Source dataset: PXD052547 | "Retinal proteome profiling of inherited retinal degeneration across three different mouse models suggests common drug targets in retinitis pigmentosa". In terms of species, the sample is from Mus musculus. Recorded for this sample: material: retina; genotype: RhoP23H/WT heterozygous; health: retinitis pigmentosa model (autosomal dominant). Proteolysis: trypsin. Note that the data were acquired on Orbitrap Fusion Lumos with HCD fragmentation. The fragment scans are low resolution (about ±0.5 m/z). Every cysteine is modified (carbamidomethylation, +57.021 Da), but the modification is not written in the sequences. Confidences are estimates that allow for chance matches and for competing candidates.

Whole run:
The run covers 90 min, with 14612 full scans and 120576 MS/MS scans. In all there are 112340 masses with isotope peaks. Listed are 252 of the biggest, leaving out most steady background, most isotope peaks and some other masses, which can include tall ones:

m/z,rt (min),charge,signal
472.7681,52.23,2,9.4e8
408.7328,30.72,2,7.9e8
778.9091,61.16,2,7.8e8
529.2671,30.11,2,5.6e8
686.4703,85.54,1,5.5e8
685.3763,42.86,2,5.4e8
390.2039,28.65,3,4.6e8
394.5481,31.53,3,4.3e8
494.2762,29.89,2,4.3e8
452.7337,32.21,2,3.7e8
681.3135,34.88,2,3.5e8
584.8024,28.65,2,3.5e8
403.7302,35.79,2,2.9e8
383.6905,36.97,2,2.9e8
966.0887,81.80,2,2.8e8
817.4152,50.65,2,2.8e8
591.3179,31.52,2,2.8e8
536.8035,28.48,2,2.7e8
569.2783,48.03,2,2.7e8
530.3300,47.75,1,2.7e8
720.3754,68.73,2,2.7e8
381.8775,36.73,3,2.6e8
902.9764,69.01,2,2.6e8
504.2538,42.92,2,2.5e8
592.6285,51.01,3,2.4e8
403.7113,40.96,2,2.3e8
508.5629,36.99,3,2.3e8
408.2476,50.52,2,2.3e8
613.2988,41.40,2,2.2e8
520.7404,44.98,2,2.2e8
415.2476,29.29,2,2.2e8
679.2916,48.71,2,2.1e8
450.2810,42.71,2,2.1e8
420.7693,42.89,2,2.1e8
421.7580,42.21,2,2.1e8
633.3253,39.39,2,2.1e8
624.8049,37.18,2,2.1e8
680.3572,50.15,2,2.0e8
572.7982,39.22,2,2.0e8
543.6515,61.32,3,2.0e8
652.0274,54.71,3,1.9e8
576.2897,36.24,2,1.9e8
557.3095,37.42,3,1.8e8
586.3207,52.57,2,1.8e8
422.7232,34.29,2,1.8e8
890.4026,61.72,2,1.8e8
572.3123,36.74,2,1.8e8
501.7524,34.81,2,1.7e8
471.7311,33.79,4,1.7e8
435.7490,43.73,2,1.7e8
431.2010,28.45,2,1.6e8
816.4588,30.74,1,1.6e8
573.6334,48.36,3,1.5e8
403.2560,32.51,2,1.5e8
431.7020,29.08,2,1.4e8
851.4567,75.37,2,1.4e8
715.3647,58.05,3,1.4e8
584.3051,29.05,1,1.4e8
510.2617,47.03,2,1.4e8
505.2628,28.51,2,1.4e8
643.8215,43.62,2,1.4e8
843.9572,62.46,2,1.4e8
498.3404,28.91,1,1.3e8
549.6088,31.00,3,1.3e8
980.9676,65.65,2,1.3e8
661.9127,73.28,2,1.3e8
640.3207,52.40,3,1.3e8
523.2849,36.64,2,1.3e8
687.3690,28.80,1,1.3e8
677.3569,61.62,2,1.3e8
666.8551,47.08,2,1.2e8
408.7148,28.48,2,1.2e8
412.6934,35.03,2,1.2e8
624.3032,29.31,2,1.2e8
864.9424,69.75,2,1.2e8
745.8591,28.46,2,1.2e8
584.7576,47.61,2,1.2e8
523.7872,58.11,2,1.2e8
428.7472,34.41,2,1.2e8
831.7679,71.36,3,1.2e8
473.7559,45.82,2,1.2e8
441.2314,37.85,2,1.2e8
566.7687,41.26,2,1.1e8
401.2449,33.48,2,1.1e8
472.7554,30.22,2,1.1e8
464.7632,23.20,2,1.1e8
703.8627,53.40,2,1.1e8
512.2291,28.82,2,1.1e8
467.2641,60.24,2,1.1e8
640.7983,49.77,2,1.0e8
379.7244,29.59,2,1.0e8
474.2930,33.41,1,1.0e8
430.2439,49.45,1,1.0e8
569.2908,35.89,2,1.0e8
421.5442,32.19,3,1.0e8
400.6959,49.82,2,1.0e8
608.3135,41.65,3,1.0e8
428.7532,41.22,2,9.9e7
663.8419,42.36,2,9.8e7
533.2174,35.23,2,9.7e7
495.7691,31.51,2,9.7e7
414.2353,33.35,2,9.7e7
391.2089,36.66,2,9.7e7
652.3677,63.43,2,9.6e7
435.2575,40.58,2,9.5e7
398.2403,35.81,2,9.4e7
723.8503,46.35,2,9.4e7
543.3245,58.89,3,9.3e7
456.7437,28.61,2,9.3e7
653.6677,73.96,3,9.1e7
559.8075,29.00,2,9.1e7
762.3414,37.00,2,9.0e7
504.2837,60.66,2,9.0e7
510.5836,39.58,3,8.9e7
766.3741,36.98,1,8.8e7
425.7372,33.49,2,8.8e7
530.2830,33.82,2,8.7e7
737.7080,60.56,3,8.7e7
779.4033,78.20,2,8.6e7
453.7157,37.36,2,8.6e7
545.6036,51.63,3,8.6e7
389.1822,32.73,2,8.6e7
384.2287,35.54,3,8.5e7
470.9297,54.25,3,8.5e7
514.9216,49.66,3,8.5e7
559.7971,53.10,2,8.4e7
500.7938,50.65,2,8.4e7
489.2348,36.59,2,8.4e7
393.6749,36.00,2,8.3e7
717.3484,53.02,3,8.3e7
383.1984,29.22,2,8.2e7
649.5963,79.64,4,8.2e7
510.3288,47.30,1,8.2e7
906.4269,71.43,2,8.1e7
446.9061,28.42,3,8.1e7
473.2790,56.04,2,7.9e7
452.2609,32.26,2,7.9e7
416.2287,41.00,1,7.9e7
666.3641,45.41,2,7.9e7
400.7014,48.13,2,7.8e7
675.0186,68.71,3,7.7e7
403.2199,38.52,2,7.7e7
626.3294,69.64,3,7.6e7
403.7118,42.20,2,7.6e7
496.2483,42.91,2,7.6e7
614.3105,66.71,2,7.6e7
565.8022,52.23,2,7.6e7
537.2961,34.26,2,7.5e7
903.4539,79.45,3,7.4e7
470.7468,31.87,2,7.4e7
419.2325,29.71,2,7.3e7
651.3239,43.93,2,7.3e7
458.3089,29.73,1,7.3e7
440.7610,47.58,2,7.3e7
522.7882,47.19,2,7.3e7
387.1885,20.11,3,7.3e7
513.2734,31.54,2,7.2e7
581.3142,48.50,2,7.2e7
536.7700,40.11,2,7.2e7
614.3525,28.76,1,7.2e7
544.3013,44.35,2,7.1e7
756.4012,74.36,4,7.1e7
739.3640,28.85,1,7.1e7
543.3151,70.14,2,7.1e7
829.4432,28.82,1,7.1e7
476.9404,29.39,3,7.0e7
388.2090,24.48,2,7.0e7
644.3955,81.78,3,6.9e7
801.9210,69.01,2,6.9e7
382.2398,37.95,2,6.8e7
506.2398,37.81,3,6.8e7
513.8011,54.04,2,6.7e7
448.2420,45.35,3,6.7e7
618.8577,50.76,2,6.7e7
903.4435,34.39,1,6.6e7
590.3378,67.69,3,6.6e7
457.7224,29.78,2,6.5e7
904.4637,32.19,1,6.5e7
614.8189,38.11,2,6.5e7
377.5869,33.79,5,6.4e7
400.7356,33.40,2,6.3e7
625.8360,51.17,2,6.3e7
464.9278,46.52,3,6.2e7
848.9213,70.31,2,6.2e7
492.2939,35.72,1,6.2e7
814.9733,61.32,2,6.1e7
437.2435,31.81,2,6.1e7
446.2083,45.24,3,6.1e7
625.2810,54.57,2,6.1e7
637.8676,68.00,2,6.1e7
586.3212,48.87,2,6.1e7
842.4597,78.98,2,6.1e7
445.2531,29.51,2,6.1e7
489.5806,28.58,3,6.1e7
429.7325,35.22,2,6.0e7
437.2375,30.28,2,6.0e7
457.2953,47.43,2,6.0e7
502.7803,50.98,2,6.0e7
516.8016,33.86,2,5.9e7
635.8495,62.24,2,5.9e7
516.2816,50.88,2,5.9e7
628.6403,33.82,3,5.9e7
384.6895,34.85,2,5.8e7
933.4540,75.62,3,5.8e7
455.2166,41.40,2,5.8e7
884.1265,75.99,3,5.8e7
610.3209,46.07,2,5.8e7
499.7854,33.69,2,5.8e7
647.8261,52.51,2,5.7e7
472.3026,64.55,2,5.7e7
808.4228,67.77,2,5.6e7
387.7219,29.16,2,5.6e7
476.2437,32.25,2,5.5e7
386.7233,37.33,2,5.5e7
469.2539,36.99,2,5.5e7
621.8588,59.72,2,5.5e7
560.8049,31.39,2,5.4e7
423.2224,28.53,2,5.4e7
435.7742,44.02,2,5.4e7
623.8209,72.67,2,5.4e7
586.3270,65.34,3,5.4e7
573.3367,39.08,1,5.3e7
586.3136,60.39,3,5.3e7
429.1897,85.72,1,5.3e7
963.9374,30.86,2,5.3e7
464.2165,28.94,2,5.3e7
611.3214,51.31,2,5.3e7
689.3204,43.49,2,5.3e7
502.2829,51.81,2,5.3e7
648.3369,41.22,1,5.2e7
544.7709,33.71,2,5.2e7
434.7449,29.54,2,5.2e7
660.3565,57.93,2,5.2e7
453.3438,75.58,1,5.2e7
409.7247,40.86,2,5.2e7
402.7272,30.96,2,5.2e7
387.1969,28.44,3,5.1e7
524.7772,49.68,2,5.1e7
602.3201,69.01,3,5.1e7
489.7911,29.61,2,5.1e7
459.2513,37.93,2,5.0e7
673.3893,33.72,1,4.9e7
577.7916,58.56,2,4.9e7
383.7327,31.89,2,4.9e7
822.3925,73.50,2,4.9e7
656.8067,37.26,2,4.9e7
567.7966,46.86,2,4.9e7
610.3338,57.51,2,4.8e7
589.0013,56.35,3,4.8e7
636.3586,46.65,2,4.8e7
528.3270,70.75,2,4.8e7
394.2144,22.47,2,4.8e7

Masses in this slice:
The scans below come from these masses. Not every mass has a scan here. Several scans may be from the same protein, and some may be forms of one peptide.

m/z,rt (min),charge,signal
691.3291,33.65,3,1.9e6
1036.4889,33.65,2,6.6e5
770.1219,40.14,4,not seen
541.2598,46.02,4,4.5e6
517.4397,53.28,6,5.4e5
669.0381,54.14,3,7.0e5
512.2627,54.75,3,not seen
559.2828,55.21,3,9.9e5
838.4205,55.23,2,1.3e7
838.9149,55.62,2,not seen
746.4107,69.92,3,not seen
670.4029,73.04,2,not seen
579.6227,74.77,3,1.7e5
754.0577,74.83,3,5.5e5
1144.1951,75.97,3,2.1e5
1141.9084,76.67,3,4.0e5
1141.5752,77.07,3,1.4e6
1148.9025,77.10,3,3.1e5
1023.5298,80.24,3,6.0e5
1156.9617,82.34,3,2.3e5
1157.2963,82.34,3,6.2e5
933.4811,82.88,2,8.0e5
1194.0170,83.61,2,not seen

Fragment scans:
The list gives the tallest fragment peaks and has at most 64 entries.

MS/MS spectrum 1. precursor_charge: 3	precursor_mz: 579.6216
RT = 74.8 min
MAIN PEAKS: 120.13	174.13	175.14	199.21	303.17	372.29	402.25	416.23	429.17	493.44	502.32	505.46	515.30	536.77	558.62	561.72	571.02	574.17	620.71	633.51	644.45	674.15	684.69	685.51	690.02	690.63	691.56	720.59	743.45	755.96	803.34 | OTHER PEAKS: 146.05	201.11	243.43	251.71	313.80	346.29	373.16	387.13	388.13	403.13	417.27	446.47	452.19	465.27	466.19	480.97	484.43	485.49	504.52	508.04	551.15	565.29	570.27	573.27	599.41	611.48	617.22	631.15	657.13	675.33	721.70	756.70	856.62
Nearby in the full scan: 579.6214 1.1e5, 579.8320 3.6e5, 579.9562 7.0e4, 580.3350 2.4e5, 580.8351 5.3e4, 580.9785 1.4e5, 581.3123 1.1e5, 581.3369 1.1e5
Peak annotations: 199.21 a2, 387.13 y3, 402.25 y7++ or b8-H2O++, 502.32 y4, 515.30 b10-H2O++, 599.41 b6, 620.71 y11++, 633.51 y5, 690.63 y6, 691.56 y6 isotope, 720.59 y13++, 755.96 y14++, 803.34 y7
Putative peptide: EPAAETEALLGMDLVR + a sodium ion in place of a proton (+21.982 Da) (site open)
Estimated confidence: fairly confident, 90%
Source protein: Secernin-1 (Scrn1, Q9CZC8)

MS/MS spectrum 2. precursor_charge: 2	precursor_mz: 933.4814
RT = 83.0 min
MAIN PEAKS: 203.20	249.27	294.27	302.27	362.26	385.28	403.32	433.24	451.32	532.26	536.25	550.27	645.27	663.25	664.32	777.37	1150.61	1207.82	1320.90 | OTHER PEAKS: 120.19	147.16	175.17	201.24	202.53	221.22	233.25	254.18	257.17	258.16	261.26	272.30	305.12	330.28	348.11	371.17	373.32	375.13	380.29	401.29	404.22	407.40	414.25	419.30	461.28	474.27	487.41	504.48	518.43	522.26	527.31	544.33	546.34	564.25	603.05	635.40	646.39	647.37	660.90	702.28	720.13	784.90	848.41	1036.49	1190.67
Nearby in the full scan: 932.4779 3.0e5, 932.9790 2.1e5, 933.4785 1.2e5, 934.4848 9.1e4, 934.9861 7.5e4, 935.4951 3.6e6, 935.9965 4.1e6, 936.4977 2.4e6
Peak annotations: none made
Putative peptide: unidentified

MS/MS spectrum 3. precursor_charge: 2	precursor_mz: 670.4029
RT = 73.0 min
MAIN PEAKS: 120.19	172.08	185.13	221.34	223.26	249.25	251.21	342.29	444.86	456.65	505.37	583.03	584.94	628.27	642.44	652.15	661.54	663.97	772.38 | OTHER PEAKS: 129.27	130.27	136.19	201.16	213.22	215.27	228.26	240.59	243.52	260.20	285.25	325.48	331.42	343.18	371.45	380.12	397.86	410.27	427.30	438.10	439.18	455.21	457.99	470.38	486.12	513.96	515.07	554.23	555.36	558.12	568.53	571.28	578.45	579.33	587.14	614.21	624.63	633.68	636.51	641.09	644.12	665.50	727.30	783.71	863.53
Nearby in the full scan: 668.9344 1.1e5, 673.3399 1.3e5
Peak annotations: 172.08 b2, 260.20 y2, 285.25 b3, 331.42 y3, 342.29 b4, 427.30 a5 or y4-NH3, 455.21 b5, 568.53 b6, 584.94 y11++, 661.54 prec-H2O++, 772.38 y7
Putative peptide: GNLGLLEQAIALK
Estimated confidence: confident, 99%
Source protein: Myelin transcription factor 1 (Myt1, Q8CFC2)

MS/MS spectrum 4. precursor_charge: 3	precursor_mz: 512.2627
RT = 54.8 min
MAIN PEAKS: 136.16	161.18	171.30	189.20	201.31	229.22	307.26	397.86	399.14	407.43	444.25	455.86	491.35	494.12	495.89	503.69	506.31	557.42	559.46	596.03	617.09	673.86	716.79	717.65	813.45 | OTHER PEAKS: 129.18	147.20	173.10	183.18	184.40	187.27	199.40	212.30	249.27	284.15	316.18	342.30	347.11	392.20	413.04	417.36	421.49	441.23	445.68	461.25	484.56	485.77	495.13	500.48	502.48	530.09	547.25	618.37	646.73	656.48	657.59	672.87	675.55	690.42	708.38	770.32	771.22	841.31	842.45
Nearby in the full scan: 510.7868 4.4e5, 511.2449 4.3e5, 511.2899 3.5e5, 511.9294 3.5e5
Peak annotations: 129.18 y1-H2O, 136.16 imm(Y), 147.20 y1, 161.18 a2, 189.20 b2, 307.26 y2, 347.11 b6++, 417.36 b4, 421.49 y7++, 444.25 y3, 506.31 prec-H2O+++, 557.42 y4, 559.46 y9++, 617.09 y10++, 656.48 y5, 770.32 y6
Putative peptide: TSLDLYANVIHCK as its M+1 isotope
Estimated confidence: leaning, 70%
Runners-up: TSLDLYAN[Deamidated]VIHCK [doubtful, 15%]
Deamidation and a 13C precursor both add about 1 Da.
Source protein: Isocitrate dehydrogenase [NAD] subunit gamma 1, mitochondrial (Idh3g, P70404)

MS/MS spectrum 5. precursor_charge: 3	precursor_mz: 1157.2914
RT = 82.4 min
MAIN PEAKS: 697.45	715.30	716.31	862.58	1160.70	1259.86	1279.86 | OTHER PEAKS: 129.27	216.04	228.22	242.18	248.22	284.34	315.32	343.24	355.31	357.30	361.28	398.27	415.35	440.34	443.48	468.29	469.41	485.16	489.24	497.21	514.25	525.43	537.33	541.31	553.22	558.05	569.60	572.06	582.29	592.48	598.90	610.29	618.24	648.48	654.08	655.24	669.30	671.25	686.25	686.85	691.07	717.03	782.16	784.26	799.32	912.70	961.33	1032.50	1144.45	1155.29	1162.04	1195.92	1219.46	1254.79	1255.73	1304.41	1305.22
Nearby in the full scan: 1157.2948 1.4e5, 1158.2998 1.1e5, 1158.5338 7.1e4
Peak annotations: 242.18 b2, 248.22 y2, 343.24 y3-H2O, 361.28 y3, 468.29 b4-NH3, 489.24 y5, 572.06 b5 or y11-H2O++, 618.24 y6, 669.30 b6-NH3, 686.25 b6, 697.45 y7-H2O, 715.30 y7, 716.31 y7 isotope, 799.32 b7, 862.58 y8, 912.70 b8, 961.33 y9, 1032.50 y10, 1155.29 b23++, 1160.70 y11, 1219.46 b24++, 1254.79 b25++, 1259.86 y12, 1304.41 b26++
Putative peptide: IKQDSNLIGPEGGVLSSTVVSQVQAVFPEGALTK as its M+1 isotope
Estimated confidence: leaning, 75%
Runners-up: IKQDSNLIGPEGGVLSSTVVSQ[Deamidated]VQAVFPEGALTK [doubtful, 10%]; none of these [doubtful, 15%]
Source protein: Ankyrin-2 (Ank2, Q8C8R3)

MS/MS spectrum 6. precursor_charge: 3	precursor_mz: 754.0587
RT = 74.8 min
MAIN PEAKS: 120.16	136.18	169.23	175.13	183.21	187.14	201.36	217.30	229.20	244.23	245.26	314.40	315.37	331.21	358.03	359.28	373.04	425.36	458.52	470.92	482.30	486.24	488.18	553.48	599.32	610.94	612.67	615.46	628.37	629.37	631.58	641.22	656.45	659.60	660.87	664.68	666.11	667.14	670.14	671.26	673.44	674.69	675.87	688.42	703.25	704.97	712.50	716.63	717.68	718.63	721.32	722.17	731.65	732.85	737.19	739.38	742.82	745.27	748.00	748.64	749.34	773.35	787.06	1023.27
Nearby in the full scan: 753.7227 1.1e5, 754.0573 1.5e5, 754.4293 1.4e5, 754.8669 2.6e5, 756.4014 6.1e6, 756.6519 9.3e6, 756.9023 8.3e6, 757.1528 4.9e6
Peak annotations: 136.18 imm(Y), 217.30 a2, 245.26 b2, 331.21 a3, 359.28 b3, 425.36 y3, 482.30 y4, 488.18 b4, 664.68 y12++, 688.42 b6, 721.32 y13++, 748.00 prec-H2O+++
Putative peptide: LMNESLMLVTALNPHIGYDK as its M+1 isotope
Estimated confidence: tentative, 40%
Runners-up: LMNESLMLVTALN[Deamidated]PHIGYDK [doubtful, 35%]; none of these [doubtful, 25%]
Deamidation and a 13C precursor both add about 1 Da.
Source protein: Fumarate hydratase, mitochondrial (Fh, P97807), if the peptide is right

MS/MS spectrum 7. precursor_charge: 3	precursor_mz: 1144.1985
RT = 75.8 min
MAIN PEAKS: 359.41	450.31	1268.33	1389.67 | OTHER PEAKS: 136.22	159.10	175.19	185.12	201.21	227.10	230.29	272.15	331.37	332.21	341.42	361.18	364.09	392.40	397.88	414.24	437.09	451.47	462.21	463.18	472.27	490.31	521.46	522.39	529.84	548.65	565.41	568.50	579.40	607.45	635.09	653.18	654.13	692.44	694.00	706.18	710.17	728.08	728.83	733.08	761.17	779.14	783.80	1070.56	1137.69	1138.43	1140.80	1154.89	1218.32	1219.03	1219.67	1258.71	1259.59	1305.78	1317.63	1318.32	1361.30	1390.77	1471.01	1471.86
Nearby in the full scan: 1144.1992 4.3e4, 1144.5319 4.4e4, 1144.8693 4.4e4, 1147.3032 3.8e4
Peak annotations: none made
Putative peptide: no confident match

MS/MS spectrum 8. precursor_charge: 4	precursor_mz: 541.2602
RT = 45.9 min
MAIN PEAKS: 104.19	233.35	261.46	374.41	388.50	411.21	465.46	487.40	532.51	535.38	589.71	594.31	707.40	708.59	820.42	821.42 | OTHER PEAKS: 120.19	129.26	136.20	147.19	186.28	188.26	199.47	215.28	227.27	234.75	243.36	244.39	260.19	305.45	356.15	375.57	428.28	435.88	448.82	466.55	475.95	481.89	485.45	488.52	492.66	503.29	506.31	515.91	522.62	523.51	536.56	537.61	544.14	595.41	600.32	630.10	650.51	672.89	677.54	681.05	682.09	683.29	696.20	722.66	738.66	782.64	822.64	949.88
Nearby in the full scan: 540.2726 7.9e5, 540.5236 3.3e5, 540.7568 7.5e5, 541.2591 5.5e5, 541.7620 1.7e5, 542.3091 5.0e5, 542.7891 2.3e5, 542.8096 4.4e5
Peak annotations: 120.19 imm(F), 129.26 b2, 136.20 imm(Y), 356.15 y3-NH3, 594.31 y9++, 630.10 y10++
Putative peptide: AGCCSVLRAFLFEYDTPR
Estimated confidence: tentative, 50%
Runners-up: none of these [tentative, 50%]
Source protein: P2X purinoceptor (P2rx4, Q9Z257), if the peptide is right

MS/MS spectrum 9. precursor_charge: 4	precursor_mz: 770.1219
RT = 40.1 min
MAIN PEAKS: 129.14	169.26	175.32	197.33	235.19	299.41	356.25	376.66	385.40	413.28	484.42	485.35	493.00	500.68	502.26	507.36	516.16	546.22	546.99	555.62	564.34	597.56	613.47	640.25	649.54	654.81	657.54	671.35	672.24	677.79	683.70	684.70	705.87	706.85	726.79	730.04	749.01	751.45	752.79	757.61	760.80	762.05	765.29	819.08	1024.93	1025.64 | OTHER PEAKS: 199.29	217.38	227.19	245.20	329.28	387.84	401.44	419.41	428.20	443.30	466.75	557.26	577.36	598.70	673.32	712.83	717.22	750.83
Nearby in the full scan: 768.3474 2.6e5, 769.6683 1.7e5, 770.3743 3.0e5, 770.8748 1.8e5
Peak annotations: 175.32 y1, 299.41 y5++, 329.28 b3, 376.66 y7++, 385.40 y3-H2O, 484.42 y9++, 597.56 y5, 598.70 y5 isotope, 613.47 b11++, 671.35 b6, 705.87 y13++, 751.45 y7, 819.08 y15++
Putative peptide: AKEVENEQTPVSEPEEEKGSQ[Deamidated]PGPPVER
Estimated confidence: leaning, 70%
Runners-up: AKEVEN[Deamidated]EQTPVSEPEEEKGSQPGPPVER [doubtful, 5%]; none of these [doubtful, 25%]
The peaks do not settle the modification site.
Source protein: Band 4.1-like protein 2 (Epb41l2, O70318), if the peptide is right

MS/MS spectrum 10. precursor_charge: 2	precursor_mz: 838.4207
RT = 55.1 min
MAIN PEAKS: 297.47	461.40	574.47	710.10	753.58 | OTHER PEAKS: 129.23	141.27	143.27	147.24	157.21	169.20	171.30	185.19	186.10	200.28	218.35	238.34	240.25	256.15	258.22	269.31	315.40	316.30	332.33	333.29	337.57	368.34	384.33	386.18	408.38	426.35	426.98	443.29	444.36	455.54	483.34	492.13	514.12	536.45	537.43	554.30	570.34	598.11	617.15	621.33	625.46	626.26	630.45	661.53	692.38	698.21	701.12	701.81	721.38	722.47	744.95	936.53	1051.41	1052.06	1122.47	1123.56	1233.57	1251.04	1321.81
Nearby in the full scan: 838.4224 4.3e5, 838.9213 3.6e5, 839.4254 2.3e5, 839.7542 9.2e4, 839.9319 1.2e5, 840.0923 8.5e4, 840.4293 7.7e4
Peak annotations: 129.23 y1-H2O, 143.27 a2, 147.24 y1, 171.30 b2, 200.28 y2-H2O, 218.35 y2, 240.25 b3-H2O, 258.22 b3, 315.40 y3-NH3, 332.33 y3, 408.38 b5-H2O, 426.35 b5, 443.29 y4-H2O, 461.40 y4, 536.45 b6-H2O, 554.30 b6, 574.47 y5, 625.46 b7, 661.53 y12++, 701.12 y13-H2O++, 710.10 y13++, 721.38 y6, 753.58 y14++, 936.53 y8, 1321.81 y12
Putative peptide: GLSPAQADSQFLENAK
Estimated confidence: confident, 99%
Source protein: Band 4.1-like protein 2 (Epb41l2, O70318)

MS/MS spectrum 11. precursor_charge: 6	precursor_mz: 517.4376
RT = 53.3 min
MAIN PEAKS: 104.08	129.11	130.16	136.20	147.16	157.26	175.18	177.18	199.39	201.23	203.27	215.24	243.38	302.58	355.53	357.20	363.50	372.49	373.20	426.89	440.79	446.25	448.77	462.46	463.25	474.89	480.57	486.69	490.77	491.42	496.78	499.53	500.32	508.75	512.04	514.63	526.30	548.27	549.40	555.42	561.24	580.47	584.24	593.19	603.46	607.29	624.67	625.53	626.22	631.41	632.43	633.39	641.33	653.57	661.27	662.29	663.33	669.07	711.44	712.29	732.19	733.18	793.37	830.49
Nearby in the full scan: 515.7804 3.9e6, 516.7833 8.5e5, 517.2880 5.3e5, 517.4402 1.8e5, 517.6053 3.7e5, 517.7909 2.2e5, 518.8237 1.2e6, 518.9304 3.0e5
Peak annotations: 104.08 imm(M), 129.11 y1-H2O, 136.20 imm(Y), 147.16 y1, 157.26 a2, 357.20 y3, 462.46 b8++, 490.77 y9++, 514.63 prec-H2O^6, 661.27 b6, 662.29 b12++, 711.44 y13++
Putative peptide: ALSDHHVYLEGTLLKPNMVTPGHACPIK as its M+1 isotope
Estimated confidence: doubtful, 35%
Runners-up: ALSDHHVYLEGTLLKPN[Deamidated]MVTPGHACPIK [doubtful, 15%]; none of these [tentative, 50%]
Deamidation and a 13C precursor both add about 1 Da.
Source protein: Fructose-bisphosphate aldolase C (Aldoc, P05063), if the peptide is right

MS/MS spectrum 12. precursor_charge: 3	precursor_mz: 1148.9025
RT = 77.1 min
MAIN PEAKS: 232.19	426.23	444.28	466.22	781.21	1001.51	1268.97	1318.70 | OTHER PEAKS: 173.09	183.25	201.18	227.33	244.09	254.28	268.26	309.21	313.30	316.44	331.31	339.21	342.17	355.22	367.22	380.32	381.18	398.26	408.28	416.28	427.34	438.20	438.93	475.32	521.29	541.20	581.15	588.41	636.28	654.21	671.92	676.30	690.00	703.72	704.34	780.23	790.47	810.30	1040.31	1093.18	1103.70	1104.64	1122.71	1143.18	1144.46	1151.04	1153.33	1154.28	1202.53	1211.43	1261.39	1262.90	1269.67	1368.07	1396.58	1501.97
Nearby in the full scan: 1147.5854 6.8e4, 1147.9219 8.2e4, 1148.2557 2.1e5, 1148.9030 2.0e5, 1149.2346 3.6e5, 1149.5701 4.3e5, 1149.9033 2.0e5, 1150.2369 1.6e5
Peak annotations: 173.09 a2, 183.25 b2-H2O, 201.18 b2, 232.19 y2, 355.22 b4-H2O, 416.28 a5, 426.23 b5-H2O, 427.34 b5-H2O isotope, 444.28 b5, 475.32 y4, 541.20 b6, 588.41 y5, 654.21 b7, 704.34 y13++, 781.21 y15++, 790.47 y7, 810.30 b9, 1143.18 prec-H2O+++, 1268.97 y25++, 1396.58 y28++
Putative peptide: SLDGAPIGVVDQSPPGEGSVPGPGVISYTTIQDGR, carrying a sodium ion in place of a proton (+21.982 Da) at an undetermined site
Estimated confidence: fairly confident, 90%
Source protein: Band 4.1-like protein 2 (Epb41l2, O70318)

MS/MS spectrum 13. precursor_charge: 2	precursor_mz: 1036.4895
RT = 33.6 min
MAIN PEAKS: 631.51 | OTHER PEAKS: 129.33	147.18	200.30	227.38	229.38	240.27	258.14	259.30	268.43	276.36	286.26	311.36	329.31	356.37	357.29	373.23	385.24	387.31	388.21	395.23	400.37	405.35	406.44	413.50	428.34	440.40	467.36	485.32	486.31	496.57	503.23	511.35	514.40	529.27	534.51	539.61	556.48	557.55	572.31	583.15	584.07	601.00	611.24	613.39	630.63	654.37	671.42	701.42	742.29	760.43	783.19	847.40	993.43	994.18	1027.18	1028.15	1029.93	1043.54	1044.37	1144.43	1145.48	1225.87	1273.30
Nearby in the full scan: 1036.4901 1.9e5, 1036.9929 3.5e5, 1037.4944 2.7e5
Peak annotations: 129.33 y1-H2O, 147.18 y1, 200.30 b2, 276.36 y2, 311.36 b3-H2O, 329.31 b3, 387.31 y3-H2O, 400.37 a4, 405.35 y3, 406.44 y3 isotope, 428.34 b4, 534.51 y4, 557.55 b5, 631.51 y5, 654.37 b6-NH3, 671.42 b6, 701.42 y12++, 760.43 y6, 847.40 y7, 1043.54 y9, 1044.37 y9 isotope, 1225.87 b11
Putative peptide: AKEVENEQTPVSEPEEEK
Estimated confidence: confident, 99%
Source protein: Band 4.1-like protein 2 (Epb41l2, O70318)

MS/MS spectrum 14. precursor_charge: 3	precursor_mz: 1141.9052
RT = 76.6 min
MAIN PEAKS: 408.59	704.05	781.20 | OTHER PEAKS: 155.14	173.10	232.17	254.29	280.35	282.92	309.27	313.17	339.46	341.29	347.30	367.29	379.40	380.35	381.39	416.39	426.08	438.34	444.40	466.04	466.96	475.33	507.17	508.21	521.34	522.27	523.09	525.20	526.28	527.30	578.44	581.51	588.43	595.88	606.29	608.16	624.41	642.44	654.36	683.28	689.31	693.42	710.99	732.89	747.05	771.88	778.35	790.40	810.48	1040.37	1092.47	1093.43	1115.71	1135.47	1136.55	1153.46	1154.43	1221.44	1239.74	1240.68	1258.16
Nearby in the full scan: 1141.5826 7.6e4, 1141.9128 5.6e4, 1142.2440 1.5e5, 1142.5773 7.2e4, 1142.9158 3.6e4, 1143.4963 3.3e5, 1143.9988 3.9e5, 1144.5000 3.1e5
Peak annotations: 173.10 a2, 232.17 y2, 347.30 y3, 444.40 b5, 475.33 y4, 588.43 y5, 654.36 b7, 689.31 y6, 693.42 b8-H2O, 704.05 y13++, 781.20 y15++, 790.40 y7, 1092.47 y22++, 1239.74 b13, 1240.68 b13 isotope
Putative peptide: SLDGAPIGVVDQSPPGEGSVPGPGVISYTTIQDGR as its M+1 isotope
Estimated confidence: doubtful, 30%
Runners-up: SLDGAPIGVVDQ[Deamidated]SPPGEGSVPGPGVISYTTIQDGR [doubtful, 20%]; none of these [tentative, 50%]
Source protein: Band 4.1-like protein 2 (Epb41l2, O70318), if the peptide is right

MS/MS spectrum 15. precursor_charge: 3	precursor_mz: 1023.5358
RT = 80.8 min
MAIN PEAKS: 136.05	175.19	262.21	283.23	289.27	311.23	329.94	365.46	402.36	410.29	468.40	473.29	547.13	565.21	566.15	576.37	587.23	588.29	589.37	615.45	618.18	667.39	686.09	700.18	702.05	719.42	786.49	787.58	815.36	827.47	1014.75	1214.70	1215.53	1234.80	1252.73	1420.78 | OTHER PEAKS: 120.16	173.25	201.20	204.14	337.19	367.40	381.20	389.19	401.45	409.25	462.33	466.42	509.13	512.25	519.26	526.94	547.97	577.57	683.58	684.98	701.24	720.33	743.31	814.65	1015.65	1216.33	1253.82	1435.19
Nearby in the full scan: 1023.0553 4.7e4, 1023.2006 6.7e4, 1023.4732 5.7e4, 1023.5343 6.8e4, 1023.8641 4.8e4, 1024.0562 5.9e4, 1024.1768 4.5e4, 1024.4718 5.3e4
Peak annotations: 120.16 imm(F), 173.25 a2, 175.19 y1, 201.20 b2, 283.23 b6++, 289.27 y2, 402.36 y3, 466.42 b5, 473.29 y4, 565.21 b6, 566.15 b6 isotope, 587.23 y5, 719.42 b8, 814.65 y7, 1014.75 y9, 1015.65 y9 isotope, 1214.70 y11, 1215.53 y11 isotope
Putative peptide: TVPPAVPGVTFLSGGQSEEEASLNLNAINR as its M+1 isotope
Estimated confidence: tentative, 50%
Runners-up: TVPPAVPGVTFLSGGQSEEEASLN[Deamidated]LNAINR [doubtful, 15%]; TVPPAVPGVTFLSGGQSEEEASLNLN[Deamidated]AINR [doubtful, 10%]; TVPPAVPGVTFLSGGQ[Deamidated]SEEEASLNLNAINR [doubtful, 5%]; none of these [doubtful, 20%]
Source protein: Fructose-bisphosphate aldolase C (Aldoc, P05063)

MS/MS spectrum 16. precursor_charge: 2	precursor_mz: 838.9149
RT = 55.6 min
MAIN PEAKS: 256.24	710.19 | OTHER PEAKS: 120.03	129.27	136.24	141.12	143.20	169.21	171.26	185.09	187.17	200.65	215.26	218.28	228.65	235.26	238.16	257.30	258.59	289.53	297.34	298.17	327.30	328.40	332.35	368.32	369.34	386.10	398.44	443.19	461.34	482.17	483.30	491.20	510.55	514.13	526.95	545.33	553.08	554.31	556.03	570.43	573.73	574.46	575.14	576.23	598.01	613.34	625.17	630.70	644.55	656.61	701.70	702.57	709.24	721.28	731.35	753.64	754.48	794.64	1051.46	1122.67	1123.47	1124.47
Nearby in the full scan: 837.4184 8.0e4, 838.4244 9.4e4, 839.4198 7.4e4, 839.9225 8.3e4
Peak annotations: 120.03 imm(F), 129.27 y1-H2O, 143.20 a2, 171.26 b2, 218.28 y2, 327.30 a4, 332.35 y3, 398.44 a5, 461.34 y4, 553.08 y10-H2O++, 574.46 y5, 710.19 y13++, 753.64 y14++, 1122.67 y10
Putative peptide: GLSPAQADSQFLENAK as its M+1 isotope
Estimated confidence: leaning, 70%
Runners-up: GLSPAQADSQ[Deamidated]FLENAK [doubtful, 15%]; GLSPAQ[Deamidated]ADSQFLENAK [doubtful, 5%]
Source protein: Band 4.1-like protein 2 (Epb41l2, O70318)

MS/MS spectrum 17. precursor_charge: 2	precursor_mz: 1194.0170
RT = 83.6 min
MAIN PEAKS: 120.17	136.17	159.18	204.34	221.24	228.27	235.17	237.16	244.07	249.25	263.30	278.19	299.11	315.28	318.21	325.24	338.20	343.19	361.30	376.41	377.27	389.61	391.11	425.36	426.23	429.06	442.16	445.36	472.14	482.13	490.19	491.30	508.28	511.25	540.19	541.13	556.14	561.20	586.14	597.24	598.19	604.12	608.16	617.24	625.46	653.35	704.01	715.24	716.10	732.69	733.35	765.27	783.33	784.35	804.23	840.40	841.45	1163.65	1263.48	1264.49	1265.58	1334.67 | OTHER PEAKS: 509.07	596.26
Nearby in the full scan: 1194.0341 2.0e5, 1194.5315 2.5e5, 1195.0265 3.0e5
Peak annotations: 120.17 imm(F), 136.17 imm(Y), 159.18 imm(W), 235.17 a2, 237.16 y2, 263.30 b2, 338.20 y3, 425.36 y4, 482.13 y5, 490.19 b4, 491.30 b4 isotope, 597.24 y6, 598.19 y6 isotope, 653.35 b5, 783.33 y7, 784.35 y7 isotope, 840.40 y8, 841.45 y8 isotope, 1263.48 b10, 1334.67 b11
Putative peptide: VYINYYDM[Oxidation]NAANVGWN[Deamidated]GSTFA
Estimated confidence: fairly confident, 95%
Source protein: Macrophage migration inhibitory factor (Mif, P34884)

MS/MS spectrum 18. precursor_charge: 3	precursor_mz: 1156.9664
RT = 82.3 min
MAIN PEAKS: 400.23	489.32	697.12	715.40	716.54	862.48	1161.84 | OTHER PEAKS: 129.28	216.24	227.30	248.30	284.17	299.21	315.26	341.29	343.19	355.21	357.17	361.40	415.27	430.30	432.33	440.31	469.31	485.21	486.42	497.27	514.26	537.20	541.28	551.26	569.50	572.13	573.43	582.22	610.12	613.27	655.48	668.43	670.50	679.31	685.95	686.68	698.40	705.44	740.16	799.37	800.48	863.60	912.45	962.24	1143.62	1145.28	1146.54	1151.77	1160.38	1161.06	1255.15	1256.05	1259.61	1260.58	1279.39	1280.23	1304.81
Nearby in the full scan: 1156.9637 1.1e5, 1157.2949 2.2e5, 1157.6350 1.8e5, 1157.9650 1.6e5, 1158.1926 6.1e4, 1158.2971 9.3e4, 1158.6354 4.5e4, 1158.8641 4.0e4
Peak annotations: 248.30 y2, 343.19 y3-H2O, 361.40 y3, 400.23 b7++, 415.27 y4-NH3, 432.33 y4, 485.21 b4, 489.32 y5, 572.13 b5, 655.48 b13++, 668.43 b6-H2O, 698.40 y7-NH3, 715.40 y7, 716.54 y7 isotope, 799.37 b7, 862.48 y8, 863.60 y8 isotope, 912.45 b8, 1143.62 y11-NH3, 1255.15 b25++, 1259.61 y12, 1279.39 y26++
Putative peptide: IKQDSNLIGPEGGVLSSTVVSQVQAVFPEGALTK
Estimated confidence: fairly confident, 90%
Source protein: Ankyrin-2 (Ank2, Q8C8R3)

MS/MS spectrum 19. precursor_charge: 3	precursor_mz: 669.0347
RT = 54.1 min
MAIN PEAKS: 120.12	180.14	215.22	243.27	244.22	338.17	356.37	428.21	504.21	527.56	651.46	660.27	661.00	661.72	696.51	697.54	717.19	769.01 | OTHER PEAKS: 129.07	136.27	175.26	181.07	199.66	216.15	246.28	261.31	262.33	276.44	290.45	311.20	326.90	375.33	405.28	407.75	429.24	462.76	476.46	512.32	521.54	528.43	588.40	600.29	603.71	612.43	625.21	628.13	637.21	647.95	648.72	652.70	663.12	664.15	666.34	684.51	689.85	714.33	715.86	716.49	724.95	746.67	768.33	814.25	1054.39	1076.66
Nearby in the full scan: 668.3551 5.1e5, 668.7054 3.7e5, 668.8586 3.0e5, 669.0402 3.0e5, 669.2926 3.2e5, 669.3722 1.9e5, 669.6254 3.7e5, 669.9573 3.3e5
Peak annotations: 175.26 y1, 215.22 a2, 243.27 b2, 276.44 y2, 356.37 b3, 375.33 y3, 512.32 y4, 588.40 y17+++, 612.43 y12++, 661.00 y13++, 663.12 prec-H2O+++, 684.51 b6, 696.51 y6, 697.54 y6 isotope, 724.95 y14++
Putative peptide: ELLLSQPGTAANIPSHVTR as its M+1 isotope
Estimated confidence: fairly confident, 85%
Runners-up: none of these [doubtful, 15%]
Source protein: Synaptosomal-associated protein 47 (Snap47, Q8R570)

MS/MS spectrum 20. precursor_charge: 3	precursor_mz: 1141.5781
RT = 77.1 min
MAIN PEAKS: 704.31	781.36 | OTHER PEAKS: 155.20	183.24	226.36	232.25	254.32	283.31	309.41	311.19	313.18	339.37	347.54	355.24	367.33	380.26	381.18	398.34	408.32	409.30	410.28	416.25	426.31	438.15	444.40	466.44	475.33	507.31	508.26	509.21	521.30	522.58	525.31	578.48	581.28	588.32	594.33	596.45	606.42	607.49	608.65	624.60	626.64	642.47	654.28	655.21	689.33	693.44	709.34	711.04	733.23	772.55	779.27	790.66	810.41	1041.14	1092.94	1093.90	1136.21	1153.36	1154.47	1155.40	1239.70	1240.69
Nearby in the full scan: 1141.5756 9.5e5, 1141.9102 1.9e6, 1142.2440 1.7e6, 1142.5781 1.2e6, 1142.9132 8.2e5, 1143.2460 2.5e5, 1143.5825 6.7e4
Compared with scan 12, this peptide measures about 21.97 Da lighter. Shared peaks include scan 12's b5, b7, y2, y4, y5, y7, y13++ and y15++.
Peak annotations: 183.24 b2-H2O, 232.25 y2, 355.24 b4-H2O, 426.31 b5-H2O, 444.40 b5, 475.33 y4, 588.32 y5, 654.28 b7, 655.21 b7 isotope, 689.33 y6, 693.44 b8-H2O, 704.31 y13++, 781.36 y15++, 790.66 y7, 1092.94 y22++, 1153.36 y10, 1154.47 y10 isotope, 1239.70 b13, 1240.69 b13 isotope
Putative peptide: SLDGAPIGVVDQSPPGEGSVPGPGVISYTTIQDGR
Estimated confidence: confident, 99%
Source protein: Band 4.1-like protein 2 (Epb41l2, O70318)

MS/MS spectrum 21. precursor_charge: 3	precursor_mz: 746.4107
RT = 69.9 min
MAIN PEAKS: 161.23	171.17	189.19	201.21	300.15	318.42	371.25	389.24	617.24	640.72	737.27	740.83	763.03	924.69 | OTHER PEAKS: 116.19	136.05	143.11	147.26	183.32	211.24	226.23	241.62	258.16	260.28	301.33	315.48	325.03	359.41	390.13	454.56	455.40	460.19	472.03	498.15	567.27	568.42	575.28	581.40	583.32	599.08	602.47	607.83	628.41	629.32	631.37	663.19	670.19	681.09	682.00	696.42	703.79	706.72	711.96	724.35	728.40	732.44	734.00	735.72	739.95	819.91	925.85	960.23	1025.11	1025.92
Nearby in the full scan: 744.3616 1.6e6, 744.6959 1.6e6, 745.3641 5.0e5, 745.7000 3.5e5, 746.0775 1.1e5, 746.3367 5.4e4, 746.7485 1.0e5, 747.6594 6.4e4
Peak annotations: 147.26 y1, 161.23 a2, 171.17 b2-H2O, 189.19 b2, 260.28 y2, 300.15 b3-H2O, 359.41 y3, 371.25 b4-H2O, 389.24 b4, 390.13 b4 isotope, 575.28 y5, 581.40 b6-H2O, 628.41 y12++, 640.72 y18+++ or b12++, 706.72 y13++, 763.03 y14++, 819.91 y15++, 924.69 y17++, 960.23 y18++
Putative peptide: STEAPLIIRPDSGNPLDTVLK as its M+1 isotope
Estimated confidence: tentative, 60%
Runners-up: STEAPLIIRPDSGN[Deamidated]PLDTVLK [doubtful, 20%]; none of these [doubtful, 20%]
Deamidation and a 13C precursor both add about 1 Da.
Source protein: Nicotinamide phosphoribosyltransferase (Nampt, Q99KQ4), if the peptide is right

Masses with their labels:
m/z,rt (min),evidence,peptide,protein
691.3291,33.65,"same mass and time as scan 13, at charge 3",AKEVENEQTPVSEPEEEK,Epb41l2
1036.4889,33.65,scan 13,AKEVENEQTPVSEPEEEK,Epb41l2
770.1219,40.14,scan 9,AKEVENEQTPVSEPEEEKGSQ[Deamidated]PGPPVER (uncertain),"Epb41l2, if the peptide is right"
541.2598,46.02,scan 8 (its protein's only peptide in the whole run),AGCCSVLRAFLFEYDTPR (uncertain),"P2rx4, if the peptide is right (rests on one peptide)"
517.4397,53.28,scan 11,ALSDHHVYLEGTLLKPNMVTPGHACPIK as its M+1 isotope (only a guess),"Aldoc, if the peptide is right"
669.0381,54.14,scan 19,ELLLSQPGTAANIPSHVTR as its M+1 isotope,Snap47
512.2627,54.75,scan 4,TSLDLYANVIHCK as its M+1 isotope (uncertain),Idh3g
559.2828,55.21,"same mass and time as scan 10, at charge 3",GLSPAQADSQFLENAK,Epb41l2
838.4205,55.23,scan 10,GLSPAQADSQFLENAK,Epb41l2
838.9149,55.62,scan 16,GLSPAQADSQFLENAK as its M+1 isotope (modification uncertain),Epb41l2
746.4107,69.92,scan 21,STEAPLIIRPDSGNPLDTVLK as its M+1 isotope (uncertain),"Nampt, if the peptide is right"
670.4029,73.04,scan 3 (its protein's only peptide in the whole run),GNLGLLEQAIALK,Myt1 (rests on one peptide)
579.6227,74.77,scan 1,"EPAAETEALLGMDLVR plus a sodium ion in place of a proton (+21.982 Da), site not determined",Scrn1
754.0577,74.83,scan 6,LMNESLMLVTALNPHIGYDK as its M+1 isotope (only a guess),"Fh, if the peptide is right"
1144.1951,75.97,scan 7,unknown,-
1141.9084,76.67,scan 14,SLDGAPIGVVDQSPPGEGSVPGPGVISYTTIQDGR as its M+1 isotope (only a guess),"Epb41l2, if the peptide is right"
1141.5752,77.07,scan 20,SLDGAPIGVVDQSPPGEGSVPGPGVISYTTIQDGR,Epb41l2
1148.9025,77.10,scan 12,"SLDGAPIGVVDQSPPGEGSVPGPGVISYTTIQDGR, carrying a sodium ion in place of a proton (+21.982 Da) at an undetermined site",Epb41l2
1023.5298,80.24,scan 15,TVPPAVPGVTFLSGGQSEEEASLNLNAINR as its M+1 isotope (modification uncertain),Aldoc
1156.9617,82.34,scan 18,IKQDSNLIGPEGGVLSSTVVSQVQAVFPEGALTK,Ank2
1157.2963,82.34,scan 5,IKQDSNLIGPEGGVLSSTVVSQVQAVFPEGALTK as its M+1 isotope (modification uncertain),Ank2
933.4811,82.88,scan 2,unknown,-
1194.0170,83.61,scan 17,VYINYYDM[Oxidation]NAANVGWN[Deamidated]GSTFA,Mif

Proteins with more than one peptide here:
- Scans 10, 12, 13, 16 and 20: 3 peptides of Band 4.1-like protein 2 (Epb41l2, O70318). These scans cover residues 27-44, 377-392 and 543-577 of its 988 residues. Scans 9 and 14 may belong here too.